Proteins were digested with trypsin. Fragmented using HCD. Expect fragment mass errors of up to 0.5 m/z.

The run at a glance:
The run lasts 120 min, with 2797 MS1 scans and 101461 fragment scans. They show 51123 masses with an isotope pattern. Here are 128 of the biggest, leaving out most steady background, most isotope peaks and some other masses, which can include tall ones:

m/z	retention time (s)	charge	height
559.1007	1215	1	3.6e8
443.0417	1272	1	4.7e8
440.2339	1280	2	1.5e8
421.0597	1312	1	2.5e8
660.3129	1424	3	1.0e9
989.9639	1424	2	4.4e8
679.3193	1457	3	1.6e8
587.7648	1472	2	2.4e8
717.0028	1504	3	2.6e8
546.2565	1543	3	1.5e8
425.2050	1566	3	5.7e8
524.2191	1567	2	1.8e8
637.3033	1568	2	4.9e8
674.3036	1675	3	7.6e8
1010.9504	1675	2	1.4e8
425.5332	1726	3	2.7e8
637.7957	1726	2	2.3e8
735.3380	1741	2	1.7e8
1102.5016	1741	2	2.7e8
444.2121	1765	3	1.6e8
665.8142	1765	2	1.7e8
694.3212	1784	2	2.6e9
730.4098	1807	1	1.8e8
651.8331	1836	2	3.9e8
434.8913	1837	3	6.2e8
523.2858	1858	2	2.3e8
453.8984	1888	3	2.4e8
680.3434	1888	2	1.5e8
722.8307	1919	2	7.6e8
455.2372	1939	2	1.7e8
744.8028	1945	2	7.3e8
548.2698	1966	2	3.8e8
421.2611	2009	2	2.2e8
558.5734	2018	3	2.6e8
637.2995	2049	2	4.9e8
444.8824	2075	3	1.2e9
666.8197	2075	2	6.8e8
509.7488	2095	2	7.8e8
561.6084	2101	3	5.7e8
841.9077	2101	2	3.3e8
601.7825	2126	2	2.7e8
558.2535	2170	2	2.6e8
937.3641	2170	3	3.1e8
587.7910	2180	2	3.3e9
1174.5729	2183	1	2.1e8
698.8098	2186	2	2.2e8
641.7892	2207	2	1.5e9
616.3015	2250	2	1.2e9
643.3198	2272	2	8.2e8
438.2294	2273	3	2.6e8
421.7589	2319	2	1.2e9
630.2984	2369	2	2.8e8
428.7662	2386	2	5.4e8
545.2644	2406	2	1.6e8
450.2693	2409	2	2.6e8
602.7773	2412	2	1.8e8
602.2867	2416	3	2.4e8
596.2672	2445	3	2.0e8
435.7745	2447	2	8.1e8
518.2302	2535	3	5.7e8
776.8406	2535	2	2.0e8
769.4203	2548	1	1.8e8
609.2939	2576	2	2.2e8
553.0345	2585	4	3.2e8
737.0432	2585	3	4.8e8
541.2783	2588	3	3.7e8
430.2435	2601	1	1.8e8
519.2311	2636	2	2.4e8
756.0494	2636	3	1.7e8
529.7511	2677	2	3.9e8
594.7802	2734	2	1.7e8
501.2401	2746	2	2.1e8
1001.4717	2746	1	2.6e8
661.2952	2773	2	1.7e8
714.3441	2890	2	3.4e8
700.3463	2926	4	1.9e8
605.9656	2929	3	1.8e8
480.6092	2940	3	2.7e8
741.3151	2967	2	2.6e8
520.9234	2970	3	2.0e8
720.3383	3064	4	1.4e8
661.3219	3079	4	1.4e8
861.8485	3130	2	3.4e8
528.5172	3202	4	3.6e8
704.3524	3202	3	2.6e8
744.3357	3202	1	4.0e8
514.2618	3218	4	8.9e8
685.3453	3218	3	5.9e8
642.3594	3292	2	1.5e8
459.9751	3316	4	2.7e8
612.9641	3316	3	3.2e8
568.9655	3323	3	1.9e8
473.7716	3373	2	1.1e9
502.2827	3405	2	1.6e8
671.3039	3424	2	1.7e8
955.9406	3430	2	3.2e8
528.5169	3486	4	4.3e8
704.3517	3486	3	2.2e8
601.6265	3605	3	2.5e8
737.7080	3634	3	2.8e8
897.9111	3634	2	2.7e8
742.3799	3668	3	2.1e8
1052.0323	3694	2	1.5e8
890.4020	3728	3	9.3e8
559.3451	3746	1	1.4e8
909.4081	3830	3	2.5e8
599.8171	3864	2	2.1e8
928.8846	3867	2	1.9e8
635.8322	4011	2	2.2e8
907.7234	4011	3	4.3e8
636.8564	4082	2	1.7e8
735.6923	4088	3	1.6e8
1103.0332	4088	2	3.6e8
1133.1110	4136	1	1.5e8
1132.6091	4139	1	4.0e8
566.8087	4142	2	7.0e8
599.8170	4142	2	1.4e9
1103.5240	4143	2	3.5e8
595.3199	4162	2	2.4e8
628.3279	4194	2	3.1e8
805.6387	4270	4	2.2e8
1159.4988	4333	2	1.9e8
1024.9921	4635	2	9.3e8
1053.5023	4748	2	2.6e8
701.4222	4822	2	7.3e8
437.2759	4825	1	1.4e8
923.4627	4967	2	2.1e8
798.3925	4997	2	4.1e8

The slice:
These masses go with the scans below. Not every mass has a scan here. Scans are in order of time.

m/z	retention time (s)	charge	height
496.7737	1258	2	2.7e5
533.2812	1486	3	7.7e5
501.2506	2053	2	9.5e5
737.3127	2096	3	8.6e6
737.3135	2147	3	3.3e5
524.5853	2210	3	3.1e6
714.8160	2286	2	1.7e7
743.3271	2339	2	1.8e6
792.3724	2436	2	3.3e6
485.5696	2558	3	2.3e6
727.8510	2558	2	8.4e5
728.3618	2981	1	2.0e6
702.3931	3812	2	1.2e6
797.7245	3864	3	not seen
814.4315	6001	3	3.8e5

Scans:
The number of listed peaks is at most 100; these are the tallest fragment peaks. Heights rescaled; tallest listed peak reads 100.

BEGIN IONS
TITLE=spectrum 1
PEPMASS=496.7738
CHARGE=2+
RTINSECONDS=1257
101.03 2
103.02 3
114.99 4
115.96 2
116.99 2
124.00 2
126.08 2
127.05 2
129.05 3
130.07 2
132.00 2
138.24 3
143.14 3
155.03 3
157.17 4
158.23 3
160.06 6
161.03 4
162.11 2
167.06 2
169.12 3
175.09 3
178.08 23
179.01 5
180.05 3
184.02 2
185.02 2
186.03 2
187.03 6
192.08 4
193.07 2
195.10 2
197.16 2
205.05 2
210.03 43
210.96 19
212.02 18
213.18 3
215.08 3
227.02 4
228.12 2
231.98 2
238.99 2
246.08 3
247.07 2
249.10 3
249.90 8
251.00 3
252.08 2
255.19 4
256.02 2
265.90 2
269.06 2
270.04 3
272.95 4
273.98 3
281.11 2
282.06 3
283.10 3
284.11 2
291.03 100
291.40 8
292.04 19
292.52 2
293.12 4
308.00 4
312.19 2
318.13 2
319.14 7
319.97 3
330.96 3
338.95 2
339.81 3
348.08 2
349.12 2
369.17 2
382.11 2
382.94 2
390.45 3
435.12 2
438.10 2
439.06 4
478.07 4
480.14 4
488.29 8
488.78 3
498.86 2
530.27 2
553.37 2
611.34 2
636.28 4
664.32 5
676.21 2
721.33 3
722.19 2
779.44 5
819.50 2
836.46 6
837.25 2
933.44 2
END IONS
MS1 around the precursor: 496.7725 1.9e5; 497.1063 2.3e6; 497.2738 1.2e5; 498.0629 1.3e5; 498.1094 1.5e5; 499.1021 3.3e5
Sequence: RGPAGPQGPR
Conf.: secure
Peak assignments: 175.09 [y1]; 779.44 [y8]; 836.46 [y9]; 721.33 [b8]; 312.19 [y3-NH3]; 129.05 [a1]; 186.03 [a2]; 283.10 [a3]

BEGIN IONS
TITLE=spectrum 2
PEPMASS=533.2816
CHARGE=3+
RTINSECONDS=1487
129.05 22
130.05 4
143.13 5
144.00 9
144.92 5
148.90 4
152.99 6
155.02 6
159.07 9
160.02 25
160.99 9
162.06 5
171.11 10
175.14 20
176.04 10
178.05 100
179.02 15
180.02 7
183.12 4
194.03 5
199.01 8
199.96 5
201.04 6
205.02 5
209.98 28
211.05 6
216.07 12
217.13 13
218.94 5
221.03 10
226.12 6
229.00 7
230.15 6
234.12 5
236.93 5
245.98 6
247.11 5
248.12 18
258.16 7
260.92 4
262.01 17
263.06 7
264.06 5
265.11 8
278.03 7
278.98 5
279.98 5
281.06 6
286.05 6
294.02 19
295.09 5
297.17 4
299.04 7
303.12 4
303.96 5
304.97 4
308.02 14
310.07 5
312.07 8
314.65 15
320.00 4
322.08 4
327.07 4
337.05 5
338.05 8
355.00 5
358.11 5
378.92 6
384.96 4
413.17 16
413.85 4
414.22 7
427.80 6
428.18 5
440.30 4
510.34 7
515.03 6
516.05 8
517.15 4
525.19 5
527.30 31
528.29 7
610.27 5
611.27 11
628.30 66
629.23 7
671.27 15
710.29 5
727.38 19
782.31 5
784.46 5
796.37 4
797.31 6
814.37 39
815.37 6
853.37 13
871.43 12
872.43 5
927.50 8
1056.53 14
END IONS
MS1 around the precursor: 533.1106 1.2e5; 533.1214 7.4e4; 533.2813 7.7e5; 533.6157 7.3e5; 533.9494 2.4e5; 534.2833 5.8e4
Sequence: AGPTSKEISVTNTHR
Conf.: secure
Peak assignments: 175.14 [y1]; 312.07 [y2]; 413.17 [y3]; 527.30 [y4]; 628.30 [y5]; 314.65 [y5^2+]; 727.38 [y6]; 814.37 [y7]; 927.50 [y8]; 1056.53 [y9]; 129.05 [b2]; 226.12 [b3]; 671.27 [b7]; 784.46 [b8]; 871.43 [b9]; 610.27 [y5-H2O]; 611.27 [y5-NH3]; 710.29 [y6-NH3]; 528.29 [y4 isotope]; 629.23 [y5 isotope]; 815.37 [y7 isotope]; 872.43 [b9 isotope]

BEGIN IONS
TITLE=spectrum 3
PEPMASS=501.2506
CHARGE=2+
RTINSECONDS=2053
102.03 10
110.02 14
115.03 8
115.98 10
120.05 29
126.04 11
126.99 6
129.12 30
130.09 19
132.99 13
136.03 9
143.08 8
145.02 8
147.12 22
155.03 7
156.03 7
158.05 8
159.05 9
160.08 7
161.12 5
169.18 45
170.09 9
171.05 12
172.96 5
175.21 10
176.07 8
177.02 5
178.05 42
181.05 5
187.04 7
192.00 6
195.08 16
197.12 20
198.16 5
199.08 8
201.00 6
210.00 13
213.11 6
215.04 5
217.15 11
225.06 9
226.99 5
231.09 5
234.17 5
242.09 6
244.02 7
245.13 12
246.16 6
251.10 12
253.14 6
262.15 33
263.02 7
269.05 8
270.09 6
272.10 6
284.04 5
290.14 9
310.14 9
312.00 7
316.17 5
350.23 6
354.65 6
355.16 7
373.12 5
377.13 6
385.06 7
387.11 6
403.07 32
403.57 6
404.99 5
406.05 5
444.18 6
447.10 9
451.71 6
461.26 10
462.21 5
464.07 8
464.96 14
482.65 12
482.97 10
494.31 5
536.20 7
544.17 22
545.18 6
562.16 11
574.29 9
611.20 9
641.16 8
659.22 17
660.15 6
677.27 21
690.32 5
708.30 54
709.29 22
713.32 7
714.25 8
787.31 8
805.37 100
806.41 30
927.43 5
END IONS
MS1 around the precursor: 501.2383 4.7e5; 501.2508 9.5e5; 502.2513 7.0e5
Sequence: VPPPFSDDK
Conf.: secure
Peak assignments: 147.12 [y1]; 262.15 [y2]; 377.13 [y3]; 464.07 [y4]; 611.20 [y5]; 708.30 [y6]; 805.37 [y7]; 403.07 [y7^2+]; 197.12 [b2]; 129.12 [y1-H2O]; 245.13 [y2-NH3]; 690.32 [y6-H2O]; 787.31 [y7-H2O]; 169.18 [a2]; 120.05 [imm(F)]; 709.29 [y6 isotope]; 806.41 [y7 isotope]

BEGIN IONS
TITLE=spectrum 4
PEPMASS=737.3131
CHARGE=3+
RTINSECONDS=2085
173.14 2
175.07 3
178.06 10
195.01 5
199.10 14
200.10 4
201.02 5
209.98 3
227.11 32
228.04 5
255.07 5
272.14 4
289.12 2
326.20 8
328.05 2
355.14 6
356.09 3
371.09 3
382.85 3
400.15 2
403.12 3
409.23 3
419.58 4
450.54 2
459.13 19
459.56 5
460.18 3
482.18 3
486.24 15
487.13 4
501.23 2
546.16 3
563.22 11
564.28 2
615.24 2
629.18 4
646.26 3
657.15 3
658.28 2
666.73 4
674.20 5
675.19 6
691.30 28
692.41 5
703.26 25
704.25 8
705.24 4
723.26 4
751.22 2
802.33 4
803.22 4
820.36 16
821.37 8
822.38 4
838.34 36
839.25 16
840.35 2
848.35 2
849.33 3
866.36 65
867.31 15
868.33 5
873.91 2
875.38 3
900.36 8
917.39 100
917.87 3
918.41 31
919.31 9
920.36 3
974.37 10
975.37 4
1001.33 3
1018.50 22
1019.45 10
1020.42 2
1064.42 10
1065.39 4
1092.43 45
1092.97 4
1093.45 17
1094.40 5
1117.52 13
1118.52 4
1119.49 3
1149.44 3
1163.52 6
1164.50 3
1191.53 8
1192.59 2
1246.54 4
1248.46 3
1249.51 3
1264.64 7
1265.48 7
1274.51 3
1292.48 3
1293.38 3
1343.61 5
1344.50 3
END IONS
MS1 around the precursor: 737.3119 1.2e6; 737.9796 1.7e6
Sequence: DRVDC(+57.02)GYPEVTPEQC(+57.02)NNR picked at isotope +1
Conf.: uncertain
Other contenders: DRVDC(+57.02)GYPEVTPEQ(+0.98)C(+57.02)NNR - outside chance
Either deamidation, or the instrument picked a heavier isotope.
Peak assignments for the first candidate: 175.07 [y1]; 289.12 [y2]; 403.12 [y3]; 563.22 [y4]; 691.30 [y5]; 820.36 [y6]; 917.39 [y7]; 459.13 [y7^2+]; 1018.50 [y8]; 1117.52 [y9]; 1246.54 [y10]; 1343.61 [y11]; 486.24 [b4]; 646.26 [b5]; 703.26 [b6]; 866.36 [b7]; 1092.43 [b9]; 1191.53 [b10]; 1292.48 [b11]; 802.33 [y6-H2O]; 900.36 [y7-NH3]; 255.07 [b2-NH3]; 848.35 [b7-H2O]; 849.33 [b7-NH3]; 1274.51 [b11-H2O]; 838.34 [a7]; 1064.42 [a9]; 487.13 [b4 isotope]; 564.28 [y4 isotope]; 692.41 [y5 isotope]; 704.25 [b6 isotope]; 821.37 [y6 isotope]; 867.31 [b7 isotope]; 1019.45 [y8 isotope]; 1118.52 [y9 isotope]; 1192.59 [b10 isotope]; 1293.38 [b11 isotope]; 1344.50 [y11 isotope]

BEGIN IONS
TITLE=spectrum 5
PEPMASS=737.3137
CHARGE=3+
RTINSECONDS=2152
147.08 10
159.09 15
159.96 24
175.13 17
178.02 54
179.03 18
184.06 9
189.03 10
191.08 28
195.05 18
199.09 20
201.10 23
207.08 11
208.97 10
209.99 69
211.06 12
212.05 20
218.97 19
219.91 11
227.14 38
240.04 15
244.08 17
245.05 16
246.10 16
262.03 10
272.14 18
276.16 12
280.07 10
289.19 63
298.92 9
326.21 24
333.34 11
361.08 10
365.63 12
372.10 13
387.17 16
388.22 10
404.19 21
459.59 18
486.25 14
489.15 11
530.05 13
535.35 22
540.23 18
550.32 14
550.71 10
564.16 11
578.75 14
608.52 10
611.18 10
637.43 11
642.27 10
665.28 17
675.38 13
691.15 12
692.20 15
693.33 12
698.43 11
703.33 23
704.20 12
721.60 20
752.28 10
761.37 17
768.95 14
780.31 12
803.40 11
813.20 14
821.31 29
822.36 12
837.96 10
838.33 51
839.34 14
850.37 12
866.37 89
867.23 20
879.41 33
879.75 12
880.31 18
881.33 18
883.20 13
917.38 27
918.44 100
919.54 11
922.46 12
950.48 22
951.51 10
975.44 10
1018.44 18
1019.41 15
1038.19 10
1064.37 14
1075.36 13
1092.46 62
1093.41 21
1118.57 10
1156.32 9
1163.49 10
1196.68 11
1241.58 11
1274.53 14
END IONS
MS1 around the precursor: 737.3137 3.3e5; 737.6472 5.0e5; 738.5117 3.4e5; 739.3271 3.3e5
Sequence: DRVDC(+57.02)GYPEVTPEQC(+57.02)N(+0.98)NR
Conf.: probable
Other contenders: DRVDC(+57.02)GYPEVTPEQC(+57.02)NN(+0.98)R - outside chance
Too few site-determining ions to place the modification firmly.
Peak assignments for the first candidate: 175.13 [y1]; 289.19 [y2]; 404.19 [y3]; 564.16 [y4]; 821.31 [y6]; 918.44 [y7]; 1019.41 [y8]; 1118.57 [y9]; 272.14 [b2]; 486.25 [b4]; 703.33 [b6]; 866.37 [b7]; 1092.46 [b9]; 1018.44 [b17^2+]; 387.17 [y3-NH3]; 1274.53 [b11-H2O]; 838.33 [a7]; 704.20 [b6 isotope]; 822.36 [y6 isotope]; 867.23 [b7 isotope]; 919.54 [y7 isotope]; 1093.41 [b9 isotope]

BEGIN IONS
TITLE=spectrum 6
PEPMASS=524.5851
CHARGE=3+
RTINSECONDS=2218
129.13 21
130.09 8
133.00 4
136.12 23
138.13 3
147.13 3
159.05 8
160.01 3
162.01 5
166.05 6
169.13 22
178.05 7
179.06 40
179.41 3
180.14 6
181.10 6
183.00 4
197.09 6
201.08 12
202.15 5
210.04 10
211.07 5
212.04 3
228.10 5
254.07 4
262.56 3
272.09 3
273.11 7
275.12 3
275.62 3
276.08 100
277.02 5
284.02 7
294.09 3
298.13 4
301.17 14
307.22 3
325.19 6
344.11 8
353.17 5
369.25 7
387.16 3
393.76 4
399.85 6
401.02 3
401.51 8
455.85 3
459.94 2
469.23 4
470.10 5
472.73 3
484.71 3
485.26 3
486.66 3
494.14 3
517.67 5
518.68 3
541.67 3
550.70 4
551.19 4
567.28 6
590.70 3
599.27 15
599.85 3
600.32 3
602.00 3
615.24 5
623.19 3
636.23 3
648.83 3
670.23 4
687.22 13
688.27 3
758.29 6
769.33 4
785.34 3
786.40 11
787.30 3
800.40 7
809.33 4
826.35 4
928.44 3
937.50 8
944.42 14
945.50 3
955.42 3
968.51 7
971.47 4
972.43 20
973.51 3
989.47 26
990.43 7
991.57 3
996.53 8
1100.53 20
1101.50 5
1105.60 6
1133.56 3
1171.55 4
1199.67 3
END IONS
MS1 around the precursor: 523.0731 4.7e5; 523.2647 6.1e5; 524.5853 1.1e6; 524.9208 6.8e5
Sequence: YHDRDVWKPVPC(+57.02)
Conf.: secure
Peak assignments: 179.06 [y1]; 276.08 [y2]; 301.17 [b2]; 687.22 [b5]; 344.11 [b5^2+]; 972.43 [b7]; 1100.53 [b8]; 599.27 [b9^2+]; 648.83 [b10^2+]; 670.23 [b5-NH3]; 273.11 [a2]; 944.42 [a7]; 786.40 [y6 or b6]; 136.12 [imm(Y)]; 159.05 [imm(W)]; 688.27 [b5 isotope]; 973.51 [b7 isotope]; 1101.50 [b8 isotope]

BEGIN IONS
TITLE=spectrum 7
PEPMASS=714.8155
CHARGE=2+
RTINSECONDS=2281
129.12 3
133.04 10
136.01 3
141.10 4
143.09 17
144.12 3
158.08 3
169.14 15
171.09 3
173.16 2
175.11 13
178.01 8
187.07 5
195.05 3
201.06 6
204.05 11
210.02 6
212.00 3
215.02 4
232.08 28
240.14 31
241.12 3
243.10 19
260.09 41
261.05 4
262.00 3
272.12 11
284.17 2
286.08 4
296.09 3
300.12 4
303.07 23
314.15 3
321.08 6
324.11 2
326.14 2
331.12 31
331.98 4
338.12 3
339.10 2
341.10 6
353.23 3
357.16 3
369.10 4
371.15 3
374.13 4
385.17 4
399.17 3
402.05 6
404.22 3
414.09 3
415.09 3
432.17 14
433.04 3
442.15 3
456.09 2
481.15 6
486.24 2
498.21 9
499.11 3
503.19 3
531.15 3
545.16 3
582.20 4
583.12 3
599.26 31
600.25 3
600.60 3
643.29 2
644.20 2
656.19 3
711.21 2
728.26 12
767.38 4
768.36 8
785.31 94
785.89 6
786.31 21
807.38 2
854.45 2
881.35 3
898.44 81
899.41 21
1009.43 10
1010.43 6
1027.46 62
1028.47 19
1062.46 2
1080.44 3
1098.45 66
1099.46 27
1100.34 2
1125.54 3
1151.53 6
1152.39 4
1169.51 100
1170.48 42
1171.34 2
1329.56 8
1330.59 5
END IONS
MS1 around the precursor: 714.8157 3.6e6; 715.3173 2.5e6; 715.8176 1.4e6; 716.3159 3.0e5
Sequence: VC(+57.02)AAELGETC(+57.02)YR
Conf.: secure
Peak assignments: 175.11 [y1]; 338.12 [y2]; 498.21 [y3]; 599.26 [y4]; 728.26 [y5]; 785.31 [y6]; 898.44 [y7]; 1027.46 [y8]; 1098.45 [y9]; 1169.51 [y10]; 1329.56 [y11]; 260.09 [b2]; 331.12 [b3]; 531.15 [b5]; 158.08 [y1-NH3]; 481.15 [y3-NH3]; 582.20 [y4-NH3]; 767.38 [y6-H2O]; 768.36 [y6-NH3]; 881.35 [y7-NH3]; 1009.43 [y8-H2O]; 1080.44 [y9-H2O]; 1151.53 [y10-H2O]; 243.10 [b2-NH3]; 232.08 [a2]; 303.07 [a3]; 374.13 [a4]; 503.19 [a5]; 136.01 [imm(Y)]; 499.11 [y3 isotope]; 600.25 [y4 isotope]; 899.41 [y7 isotope]; 1028.47 [y8 isotope]; 1099.46 [y9 isotope]; 1152.39 [y10-H2O isotope]; 1170.48 [y10 isotope]; 1330.59 [y11 isotope]

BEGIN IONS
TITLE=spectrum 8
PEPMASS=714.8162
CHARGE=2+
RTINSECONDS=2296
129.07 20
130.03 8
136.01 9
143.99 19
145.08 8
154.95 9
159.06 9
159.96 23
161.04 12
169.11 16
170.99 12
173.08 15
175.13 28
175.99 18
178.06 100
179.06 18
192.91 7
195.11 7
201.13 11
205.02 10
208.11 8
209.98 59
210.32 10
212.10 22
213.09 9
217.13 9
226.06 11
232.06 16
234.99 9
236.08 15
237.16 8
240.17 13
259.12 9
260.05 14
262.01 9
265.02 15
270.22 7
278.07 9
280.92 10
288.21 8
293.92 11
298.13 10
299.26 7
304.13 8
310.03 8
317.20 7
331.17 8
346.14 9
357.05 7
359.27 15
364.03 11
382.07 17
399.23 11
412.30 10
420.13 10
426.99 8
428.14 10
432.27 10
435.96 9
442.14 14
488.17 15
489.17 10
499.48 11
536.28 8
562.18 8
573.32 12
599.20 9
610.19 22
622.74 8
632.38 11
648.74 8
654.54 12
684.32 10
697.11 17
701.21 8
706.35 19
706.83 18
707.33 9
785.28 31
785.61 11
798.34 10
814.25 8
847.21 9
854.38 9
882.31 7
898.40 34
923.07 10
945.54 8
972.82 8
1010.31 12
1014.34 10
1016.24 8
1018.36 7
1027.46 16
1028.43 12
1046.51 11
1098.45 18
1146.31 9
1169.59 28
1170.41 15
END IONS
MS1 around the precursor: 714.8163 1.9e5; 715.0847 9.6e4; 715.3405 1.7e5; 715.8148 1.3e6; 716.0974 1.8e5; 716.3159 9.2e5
The same precursor as scan 7 and at about the same time. Shared peaks include that scan's b3, y1, y4, y6, y7, y8, y9 and y10.
Sequence: VC(+57.02)AAELGETC(+57.02)YR
Conf.: probable
Peak assignments: 175.13 [y1]; 599.20 [y4]; 785.28 [y6]; 898.40 [y7]; 1027.46 [y8]; 1098.45 [y9]; 1169.59 [y10]; 260.05 [b2]; 331.17 [b3]; 232.06 [a2]; 136.01 [imm(Y)]; 1028.43 [y8 isotope]; 1170.41 [y10 isotope]

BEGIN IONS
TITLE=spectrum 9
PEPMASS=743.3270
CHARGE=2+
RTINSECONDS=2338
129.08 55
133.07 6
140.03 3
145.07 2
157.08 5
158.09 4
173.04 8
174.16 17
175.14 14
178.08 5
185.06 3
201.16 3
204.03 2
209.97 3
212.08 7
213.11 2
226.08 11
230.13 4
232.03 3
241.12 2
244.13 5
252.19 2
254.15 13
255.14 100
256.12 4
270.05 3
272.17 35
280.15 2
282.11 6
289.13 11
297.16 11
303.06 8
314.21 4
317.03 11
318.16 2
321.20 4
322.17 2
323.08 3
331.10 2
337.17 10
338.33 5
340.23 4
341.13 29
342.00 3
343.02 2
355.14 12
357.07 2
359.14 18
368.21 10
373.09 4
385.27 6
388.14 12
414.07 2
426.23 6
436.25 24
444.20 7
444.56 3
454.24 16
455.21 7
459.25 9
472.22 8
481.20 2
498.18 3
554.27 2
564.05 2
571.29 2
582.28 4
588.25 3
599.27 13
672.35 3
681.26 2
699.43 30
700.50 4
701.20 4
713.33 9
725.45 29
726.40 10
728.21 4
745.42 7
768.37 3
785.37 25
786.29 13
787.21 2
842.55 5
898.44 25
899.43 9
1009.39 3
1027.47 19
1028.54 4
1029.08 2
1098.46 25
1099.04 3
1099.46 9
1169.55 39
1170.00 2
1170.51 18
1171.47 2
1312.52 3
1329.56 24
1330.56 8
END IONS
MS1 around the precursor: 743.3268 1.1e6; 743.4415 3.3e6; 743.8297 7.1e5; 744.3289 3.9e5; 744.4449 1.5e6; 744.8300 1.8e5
Against scan 8, the neutral mass is about 57.02 Da heavier. Shared peaks include that scan's y1, y4, y6, y7, y8, y9 and y10. Moved by the same mass: that scan's b2 to 317.03, b3 to 388.14.
Sequence: (+57.02)-VC(+57.02)AAELGETC(+57.02)YR
Conf.: probable
Peak assignments: 175.14 [y1]; 498.18 [y3]; 599.27 [y4]; 728.21 [y5]; 785.37 [y6]; 898.44 [y7]; 1027.47 [y8]; 1098.46 [y9]; 1169.55 [y10]; 1329.56 [y11]; 317.03 [b2]; 388.14 [b3]; 459.25 [b4]; 588.25 [b5]; 321.20 [y2-NH3]; 481.20 [y3-NH3]; 582.28 [y4-NH3]; 768.37 [y6-NH3]; 1009.39 [y8-H2O]; 1312.52 [y11-NH3]; 129.08 [a1]; 289.13 [a2]; 786.29 [y6 isotope]; 899.43 [y7 isotope]; 1028.54 [y8 isotope]; 1330.56 [y11 isotope]

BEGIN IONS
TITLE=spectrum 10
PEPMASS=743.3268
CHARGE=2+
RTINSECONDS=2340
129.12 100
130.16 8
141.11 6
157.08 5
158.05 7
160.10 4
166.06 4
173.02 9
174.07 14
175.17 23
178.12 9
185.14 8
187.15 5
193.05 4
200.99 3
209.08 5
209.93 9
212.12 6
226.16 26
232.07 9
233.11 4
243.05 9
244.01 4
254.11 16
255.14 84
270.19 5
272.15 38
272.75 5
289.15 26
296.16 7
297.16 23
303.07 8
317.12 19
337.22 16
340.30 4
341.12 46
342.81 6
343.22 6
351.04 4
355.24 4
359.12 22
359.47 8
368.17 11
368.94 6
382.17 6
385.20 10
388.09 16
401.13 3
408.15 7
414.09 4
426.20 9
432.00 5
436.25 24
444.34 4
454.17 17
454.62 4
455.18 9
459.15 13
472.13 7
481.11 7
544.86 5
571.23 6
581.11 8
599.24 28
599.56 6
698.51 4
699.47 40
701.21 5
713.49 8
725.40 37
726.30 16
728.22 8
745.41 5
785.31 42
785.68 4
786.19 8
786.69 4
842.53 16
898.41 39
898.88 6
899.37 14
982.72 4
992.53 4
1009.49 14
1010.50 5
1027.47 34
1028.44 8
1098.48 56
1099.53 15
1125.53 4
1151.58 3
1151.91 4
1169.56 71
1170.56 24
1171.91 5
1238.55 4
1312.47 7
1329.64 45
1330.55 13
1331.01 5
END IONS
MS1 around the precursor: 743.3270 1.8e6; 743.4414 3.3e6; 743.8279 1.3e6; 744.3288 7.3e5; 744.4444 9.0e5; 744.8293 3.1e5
The same precursor as scan 9 and at about the same time. Recurring here: that scan's y4, y5, y6, y7, y8, y9, y10 and y11.
Sequence: (+57.02)-VC(+57.02)AAELGETC(+57.02)YR
Conf.: probable
Peak assignments: 175.17 [y1]; 599.24 [y4]; 728.22 [y5]; 785.31 [y6]; 898.41 [y7]; 1027.47 [y8]; 1098.48 [y9]; 1169.56 [y10]; 1329.64 [y11]; 317.12 [b2]; 388.09 [b3]; 459.15 [b4]; 701.21 [b6]; 158.05 [y1-NH3]; 481.11 [y3-NH3]; 1009.49 [y8-H2O]; 1151.58 [y10-H2O]; 1312.47 [y11-NH3]; 129.12 [a1]; 289.15 [a2]; 1028.44 [y8 isotope]; 1099.53 [y9 isotope]; 1170.56 [y10 isotope]; 1330.55 [y11 isotope]

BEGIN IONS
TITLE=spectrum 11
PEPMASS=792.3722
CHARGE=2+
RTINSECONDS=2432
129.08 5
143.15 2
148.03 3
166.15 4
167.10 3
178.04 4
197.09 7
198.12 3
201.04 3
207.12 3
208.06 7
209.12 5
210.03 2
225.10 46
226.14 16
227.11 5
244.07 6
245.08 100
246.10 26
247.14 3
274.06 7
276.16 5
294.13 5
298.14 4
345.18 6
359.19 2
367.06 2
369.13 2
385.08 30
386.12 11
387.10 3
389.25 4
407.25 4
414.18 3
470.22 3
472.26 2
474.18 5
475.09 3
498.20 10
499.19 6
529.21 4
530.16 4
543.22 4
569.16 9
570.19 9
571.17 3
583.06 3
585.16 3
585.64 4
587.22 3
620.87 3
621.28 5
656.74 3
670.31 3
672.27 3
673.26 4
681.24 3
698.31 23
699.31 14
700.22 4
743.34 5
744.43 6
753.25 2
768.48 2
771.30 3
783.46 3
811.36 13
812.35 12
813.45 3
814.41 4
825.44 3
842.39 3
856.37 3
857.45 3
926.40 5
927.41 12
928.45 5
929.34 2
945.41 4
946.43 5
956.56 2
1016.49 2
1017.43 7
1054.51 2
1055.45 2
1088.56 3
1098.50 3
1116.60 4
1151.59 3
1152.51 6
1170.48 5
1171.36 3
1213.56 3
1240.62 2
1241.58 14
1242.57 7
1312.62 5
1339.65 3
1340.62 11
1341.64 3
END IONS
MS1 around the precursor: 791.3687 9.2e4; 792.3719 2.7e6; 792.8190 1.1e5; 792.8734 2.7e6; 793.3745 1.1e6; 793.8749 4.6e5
Sequence: SHC(+57.02)IAEIDKDAVPE
Conf.: secure
Peak assignments: 148.03 [y1]; 245.08 [y2]; 225.10 [b2]; 385.08 [b3]; 498.20 [b4]; 569.16 [b5]; 698.31 [b6]; 811.36 [b7]; 926.40 [b8]; 1054.51 [b9]; 1240.62 [b11]; 1339.65 [b12]; 207.12 [b2-H2O]; 367.06 [b3-H2O]; 1151.59 [b10-H2O]; 1152.51 [b10-NH3]; 197.09 [a2]; 470.22 [a4]; 670.31 [a6]

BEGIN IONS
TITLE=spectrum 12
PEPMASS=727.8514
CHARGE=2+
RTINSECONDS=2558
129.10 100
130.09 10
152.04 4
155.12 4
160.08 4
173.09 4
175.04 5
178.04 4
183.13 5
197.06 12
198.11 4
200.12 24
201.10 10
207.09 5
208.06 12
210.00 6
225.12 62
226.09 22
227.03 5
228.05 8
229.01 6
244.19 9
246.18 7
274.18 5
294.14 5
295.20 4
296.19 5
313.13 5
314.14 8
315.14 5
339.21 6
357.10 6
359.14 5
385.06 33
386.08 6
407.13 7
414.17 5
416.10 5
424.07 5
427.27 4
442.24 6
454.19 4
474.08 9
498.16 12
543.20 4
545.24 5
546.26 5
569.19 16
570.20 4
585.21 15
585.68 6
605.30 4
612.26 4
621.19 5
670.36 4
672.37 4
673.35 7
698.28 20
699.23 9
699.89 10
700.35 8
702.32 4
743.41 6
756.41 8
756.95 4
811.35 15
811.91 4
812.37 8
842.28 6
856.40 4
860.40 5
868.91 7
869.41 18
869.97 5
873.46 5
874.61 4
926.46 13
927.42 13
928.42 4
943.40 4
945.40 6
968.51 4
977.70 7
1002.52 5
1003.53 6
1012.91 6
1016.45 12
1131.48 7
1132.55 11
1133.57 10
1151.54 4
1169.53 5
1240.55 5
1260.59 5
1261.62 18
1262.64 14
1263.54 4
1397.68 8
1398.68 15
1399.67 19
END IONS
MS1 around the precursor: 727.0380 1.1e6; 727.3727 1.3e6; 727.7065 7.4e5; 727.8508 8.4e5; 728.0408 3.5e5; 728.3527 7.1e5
Relative to scan 11, the neutral mass is about 129.04 Da lighter. Recurring here: that scan's b2, b3, b4, b5, b6, b7, b8 and b11.
Sequence: SHC(+57.02)IAEIDKDAVP
Conf.: secure
Peak assignments: 225.12 [b2]; 385.06 [b3]; 498.16 [b4]; 569.19 [b5]; 698.28 [b6]; 811.35 [b7]; 926.46 [b8]; 1169.53 [b10]; 585.21 [b10^2+]; 1240.55 [b11]; 869.41 [y8-NH3]; 207.09 [b2-H2O]; 208.06 [b2-NH3]; 1151.54 [b10-H2O]; 357.10 [a3]; 197.06 [a2 or y2-H2O]; 386.08 [b3 isotope]; 570.20 [b5 isotope]; 699.23 [b6 isotope]

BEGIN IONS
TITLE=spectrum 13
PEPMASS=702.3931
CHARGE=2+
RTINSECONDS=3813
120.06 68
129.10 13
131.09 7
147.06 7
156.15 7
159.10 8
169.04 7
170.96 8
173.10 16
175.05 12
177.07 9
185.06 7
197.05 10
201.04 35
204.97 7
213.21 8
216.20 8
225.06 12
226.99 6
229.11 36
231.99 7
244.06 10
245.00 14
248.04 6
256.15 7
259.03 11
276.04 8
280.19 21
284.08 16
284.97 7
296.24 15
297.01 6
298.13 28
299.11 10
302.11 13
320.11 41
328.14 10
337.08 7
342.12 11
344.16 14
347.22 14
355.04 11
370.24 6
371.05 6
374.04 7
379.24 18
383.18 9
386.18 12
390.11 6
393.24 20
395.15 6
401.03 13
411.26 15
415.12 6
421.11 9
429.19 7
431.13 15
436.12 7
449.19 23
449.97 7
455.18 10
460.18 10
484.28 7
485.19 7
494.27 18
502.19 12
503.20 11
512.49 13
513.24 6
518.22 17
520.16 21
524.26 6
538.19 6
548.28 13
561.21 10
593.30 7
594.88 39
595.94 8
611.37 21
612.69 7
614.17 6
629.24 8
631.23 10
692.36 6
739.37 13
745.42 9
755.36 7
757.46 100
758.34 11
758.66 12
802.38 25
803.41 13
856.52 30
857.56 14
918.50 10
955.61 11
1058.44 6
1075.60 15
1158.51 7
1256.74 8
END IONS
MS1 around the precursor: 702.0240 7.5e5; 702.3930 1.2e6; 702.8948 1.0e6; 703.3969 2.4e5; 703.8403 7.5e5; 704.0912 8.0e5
Sequence: FGDEVVPVTITVK
Conf.: secure
Peak assignments: 147.06 [y1]; 347.22 [y3]; 460.18 [y4]; 561.21 [y5]; 757.46 [y7]; 379.24 [y7^2+]; 856.52 [y8]; 955.61 [y9]; 1256.74 [y12]; 204.97 [b2]; 320.11 [b3]; 449.19 [b4]; 548.28 [b5]; 1158.51 [b11]; 129.10 [y1-H2O]; 229.11 [y2-NH3]; 302.11 [b3-H2O]; 431.13 [b4-H2O]; 629.24 [b6-H2O]; 177.07 [a2]; 421.11 [a4]; 520.16 [a5]; 758.34 [y7 isotope]; 857.56 [y8 isotope]

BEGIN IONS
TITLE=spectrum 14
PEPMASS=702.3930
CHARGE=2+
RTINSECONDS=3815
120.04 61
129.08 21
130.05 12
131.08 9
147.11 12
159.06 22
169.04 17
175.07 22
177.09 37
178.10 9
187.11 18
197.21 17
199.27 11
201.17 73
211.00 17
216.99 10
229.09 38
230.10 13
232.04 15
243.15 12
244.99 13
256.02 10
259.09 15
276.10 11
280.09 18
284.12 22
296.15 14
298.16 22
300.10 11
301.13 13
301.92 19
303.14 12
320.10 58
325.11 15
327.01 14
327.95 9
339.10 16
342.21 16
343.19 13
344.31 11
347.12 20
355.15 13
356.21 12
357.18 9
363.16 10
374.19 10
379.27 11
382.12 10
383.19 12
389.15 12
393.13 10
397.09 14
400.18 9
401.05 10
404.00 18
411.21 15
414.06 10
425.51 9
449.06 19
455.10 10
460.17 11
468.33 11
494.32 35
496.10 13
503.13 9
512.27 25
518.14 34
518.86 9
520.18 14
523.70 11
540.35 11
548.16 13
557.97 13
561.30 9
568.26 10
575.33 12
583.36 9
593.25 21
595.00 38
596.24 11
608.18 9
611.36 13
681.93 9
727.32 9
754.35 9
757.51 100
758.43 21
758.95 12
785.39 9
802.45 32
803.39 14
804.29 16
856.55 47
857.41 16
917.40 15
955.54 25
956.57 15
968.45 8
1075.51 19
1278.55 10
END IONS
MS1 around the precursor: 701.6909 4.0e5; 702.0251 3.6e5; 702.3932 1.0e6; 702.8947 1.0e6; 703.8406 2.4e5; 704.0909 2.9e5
Same precursor as scan 13 and at about the same time. The peaks in common include that scan's y1, y3, y4, y5, y7, y7^2+, y8 and y9.
Sequence: FGDEVVPVTITVK
Conf.: secure
Peak assignments: 147.11 [y1]; 347.12 [y3]; 460.17 [y4]; 561.30 [y5]; 757.51 [y7]; 379.27 [y7^2+]; 856.55 [y8]; 955.54 [y9]; 320.10 [b3]; 449.06 [b4]; 548.16 [b5]; 129.08 [y1-H2O]; 229.09 [y2-NH3]; 187.11 [b2-H2O]; 301.92 [b3-H2O]; 177.09 [a2]; 520.18 [a5]; 758.43 [y7 isotope]; 857.41 [y8 isotope]; 956.57 [y9 isotope]

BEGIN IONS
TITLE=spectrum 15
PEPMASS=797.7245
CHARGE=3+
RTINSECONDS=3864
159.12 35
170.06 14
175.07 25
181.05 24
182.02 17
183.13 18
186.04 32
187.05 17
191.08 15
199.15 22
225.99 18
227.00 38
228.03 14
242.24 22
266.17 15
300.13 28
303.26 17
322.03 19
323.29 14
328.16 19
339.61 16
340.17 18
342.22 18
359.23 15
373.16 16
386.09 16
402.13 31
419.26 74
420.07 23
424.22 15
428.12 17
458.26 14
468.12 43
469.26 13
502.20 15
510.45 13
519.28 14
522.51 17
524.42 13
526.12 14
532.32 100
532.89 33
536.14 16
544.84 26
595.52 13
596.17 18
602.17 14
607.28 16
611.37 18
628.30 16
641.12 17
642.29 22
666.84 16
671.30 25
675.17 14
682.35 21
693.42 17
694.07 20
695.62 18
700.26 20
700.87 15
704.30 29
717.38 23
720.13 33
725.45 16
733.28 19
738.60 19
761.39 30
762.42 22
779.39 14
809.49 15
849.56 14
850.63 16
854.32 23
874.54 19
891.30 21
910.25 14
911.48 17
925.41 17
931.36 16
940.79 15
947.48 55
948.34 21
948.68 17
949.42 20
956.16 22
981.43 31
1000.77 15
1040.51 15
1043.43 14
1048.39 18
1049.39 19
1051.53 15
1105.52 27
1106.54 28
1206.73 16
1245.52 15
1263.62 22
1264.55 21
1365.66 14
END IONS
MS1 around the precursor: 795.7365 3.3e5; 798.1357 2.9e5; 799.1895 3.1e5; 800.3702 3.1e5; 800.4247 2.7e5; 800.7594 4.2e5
Sequence: GKNPELQVDFGTGTGEGGDIPFR
Conf.: secure
Peak assignments: 175.07 [y1]; 419.26 [y3]; 532.32 [y4]; 704.30 [y6]; 761.39 [y7]; 947.48 [y9]; 1048.39 [y10]; 1105.52 [y11]; 1263.62 [y13]; 186.04 [b2]; 300.13 [b3]; 199.15 [b4^2+]; 981.43 [b9]; 611.37 [a6]; 420.07 [y3 isotope]; 948.34 [y9 isotope]; 1264.55 [y13 isotope]

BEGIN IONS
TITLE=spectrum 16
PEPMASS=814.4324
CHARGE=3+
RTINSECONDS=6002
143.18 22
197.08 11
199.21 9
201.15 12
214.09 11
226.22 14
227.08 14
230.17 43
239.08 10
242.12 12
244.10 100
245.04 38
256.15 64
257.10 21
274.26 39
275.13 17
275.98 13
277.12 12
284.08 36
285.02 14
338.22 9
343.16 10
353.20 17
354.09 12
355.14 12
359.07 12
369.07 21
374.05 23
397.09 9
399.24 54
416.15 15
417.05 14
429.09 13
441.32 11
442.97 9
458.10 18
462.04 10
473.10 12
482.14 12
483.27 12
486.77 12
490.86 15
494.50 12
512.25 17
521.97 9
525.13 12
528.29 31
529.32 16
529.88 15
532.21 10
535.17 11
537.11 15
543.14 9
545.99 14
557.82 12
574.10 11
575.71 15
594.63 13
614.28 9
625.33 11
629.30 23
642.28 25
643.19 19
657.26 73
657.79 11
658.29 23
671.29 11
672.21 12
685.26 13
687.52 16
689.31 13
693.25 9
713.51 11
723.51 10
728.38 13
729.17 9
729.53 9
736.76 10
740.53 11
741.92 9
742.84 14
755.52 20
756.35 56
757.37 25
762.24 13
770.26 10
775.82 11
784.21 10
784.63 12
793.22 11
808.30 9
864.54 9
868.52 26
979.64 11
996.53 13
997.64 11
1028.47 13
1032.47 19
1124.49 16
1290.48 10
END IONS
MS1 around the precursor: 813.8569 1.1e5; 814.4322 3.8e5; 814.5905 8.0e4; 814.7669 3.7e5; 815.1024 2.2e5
Sequence: (+57.02)-ILDEEVFEGDIQQLLIIGDPK
Conf.: favoured
Peak assignments: 244.10 [y2]; 359.07 [y3]; 416.15 [y4]; 529.32 [y5]; 642.28 [y6]; 755.52 [y7]; 868.52 [y8]; 996.53 [y9]; 284.08 [b2]; 399.24 [b3]; 528.29 [b4]; 657.26 [b5]; 756.35 [b6]; 1032.47 [b8]; 723.51 [b12^2+]; 227.08 [y2-NH3]; 512.25 [y5-NH3]; 625.33 [y6-NH3]; 256.15 [a2]; 629.30 [a5]; 728.38 [a6]; 757.37 [b6 isotope]

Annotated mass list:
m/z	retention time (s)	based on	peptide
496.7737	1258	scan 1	RGPAGPQGPR
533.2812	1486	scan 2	AGPTSKEISVTNTHR
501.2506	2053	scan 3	VPPPFSDDK
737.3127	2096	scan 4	DRVDC(+57.02)GYPEVTPEQC(+57.02)NNR picked at isotope +1 (only a guess)
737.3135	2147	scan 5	DRVDC(+57.02)GYPEVTPEQC(+57.02)N(+0.98)NR (site uncertain)
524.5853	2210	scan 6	YHDRDVWKPVPC(+57.02)
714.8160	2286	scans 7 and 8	VC(+57.02)AAELGETC(+57.02)YR
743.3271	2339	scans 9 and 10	(+57.02)-VC(+57.02)AAELGETC(+57.02)YR
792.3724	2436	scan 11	SHC(+57.02)IAEIDKDAVPE
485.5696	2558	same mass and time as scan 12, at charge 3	SHC(+57.02)IAEIDKDAVP
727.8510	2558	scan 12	SHC(+57.02)IAEIDKDAVP
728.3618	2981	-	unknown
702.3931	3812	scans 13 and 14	FGDEVVPVTITVK
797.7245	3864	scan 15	GKNPELQVDFGTGTGEGGDIPFR
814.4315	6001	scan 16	(+57.02)-ILDEEVFEGDIQQLLIIGDPK (uncertain)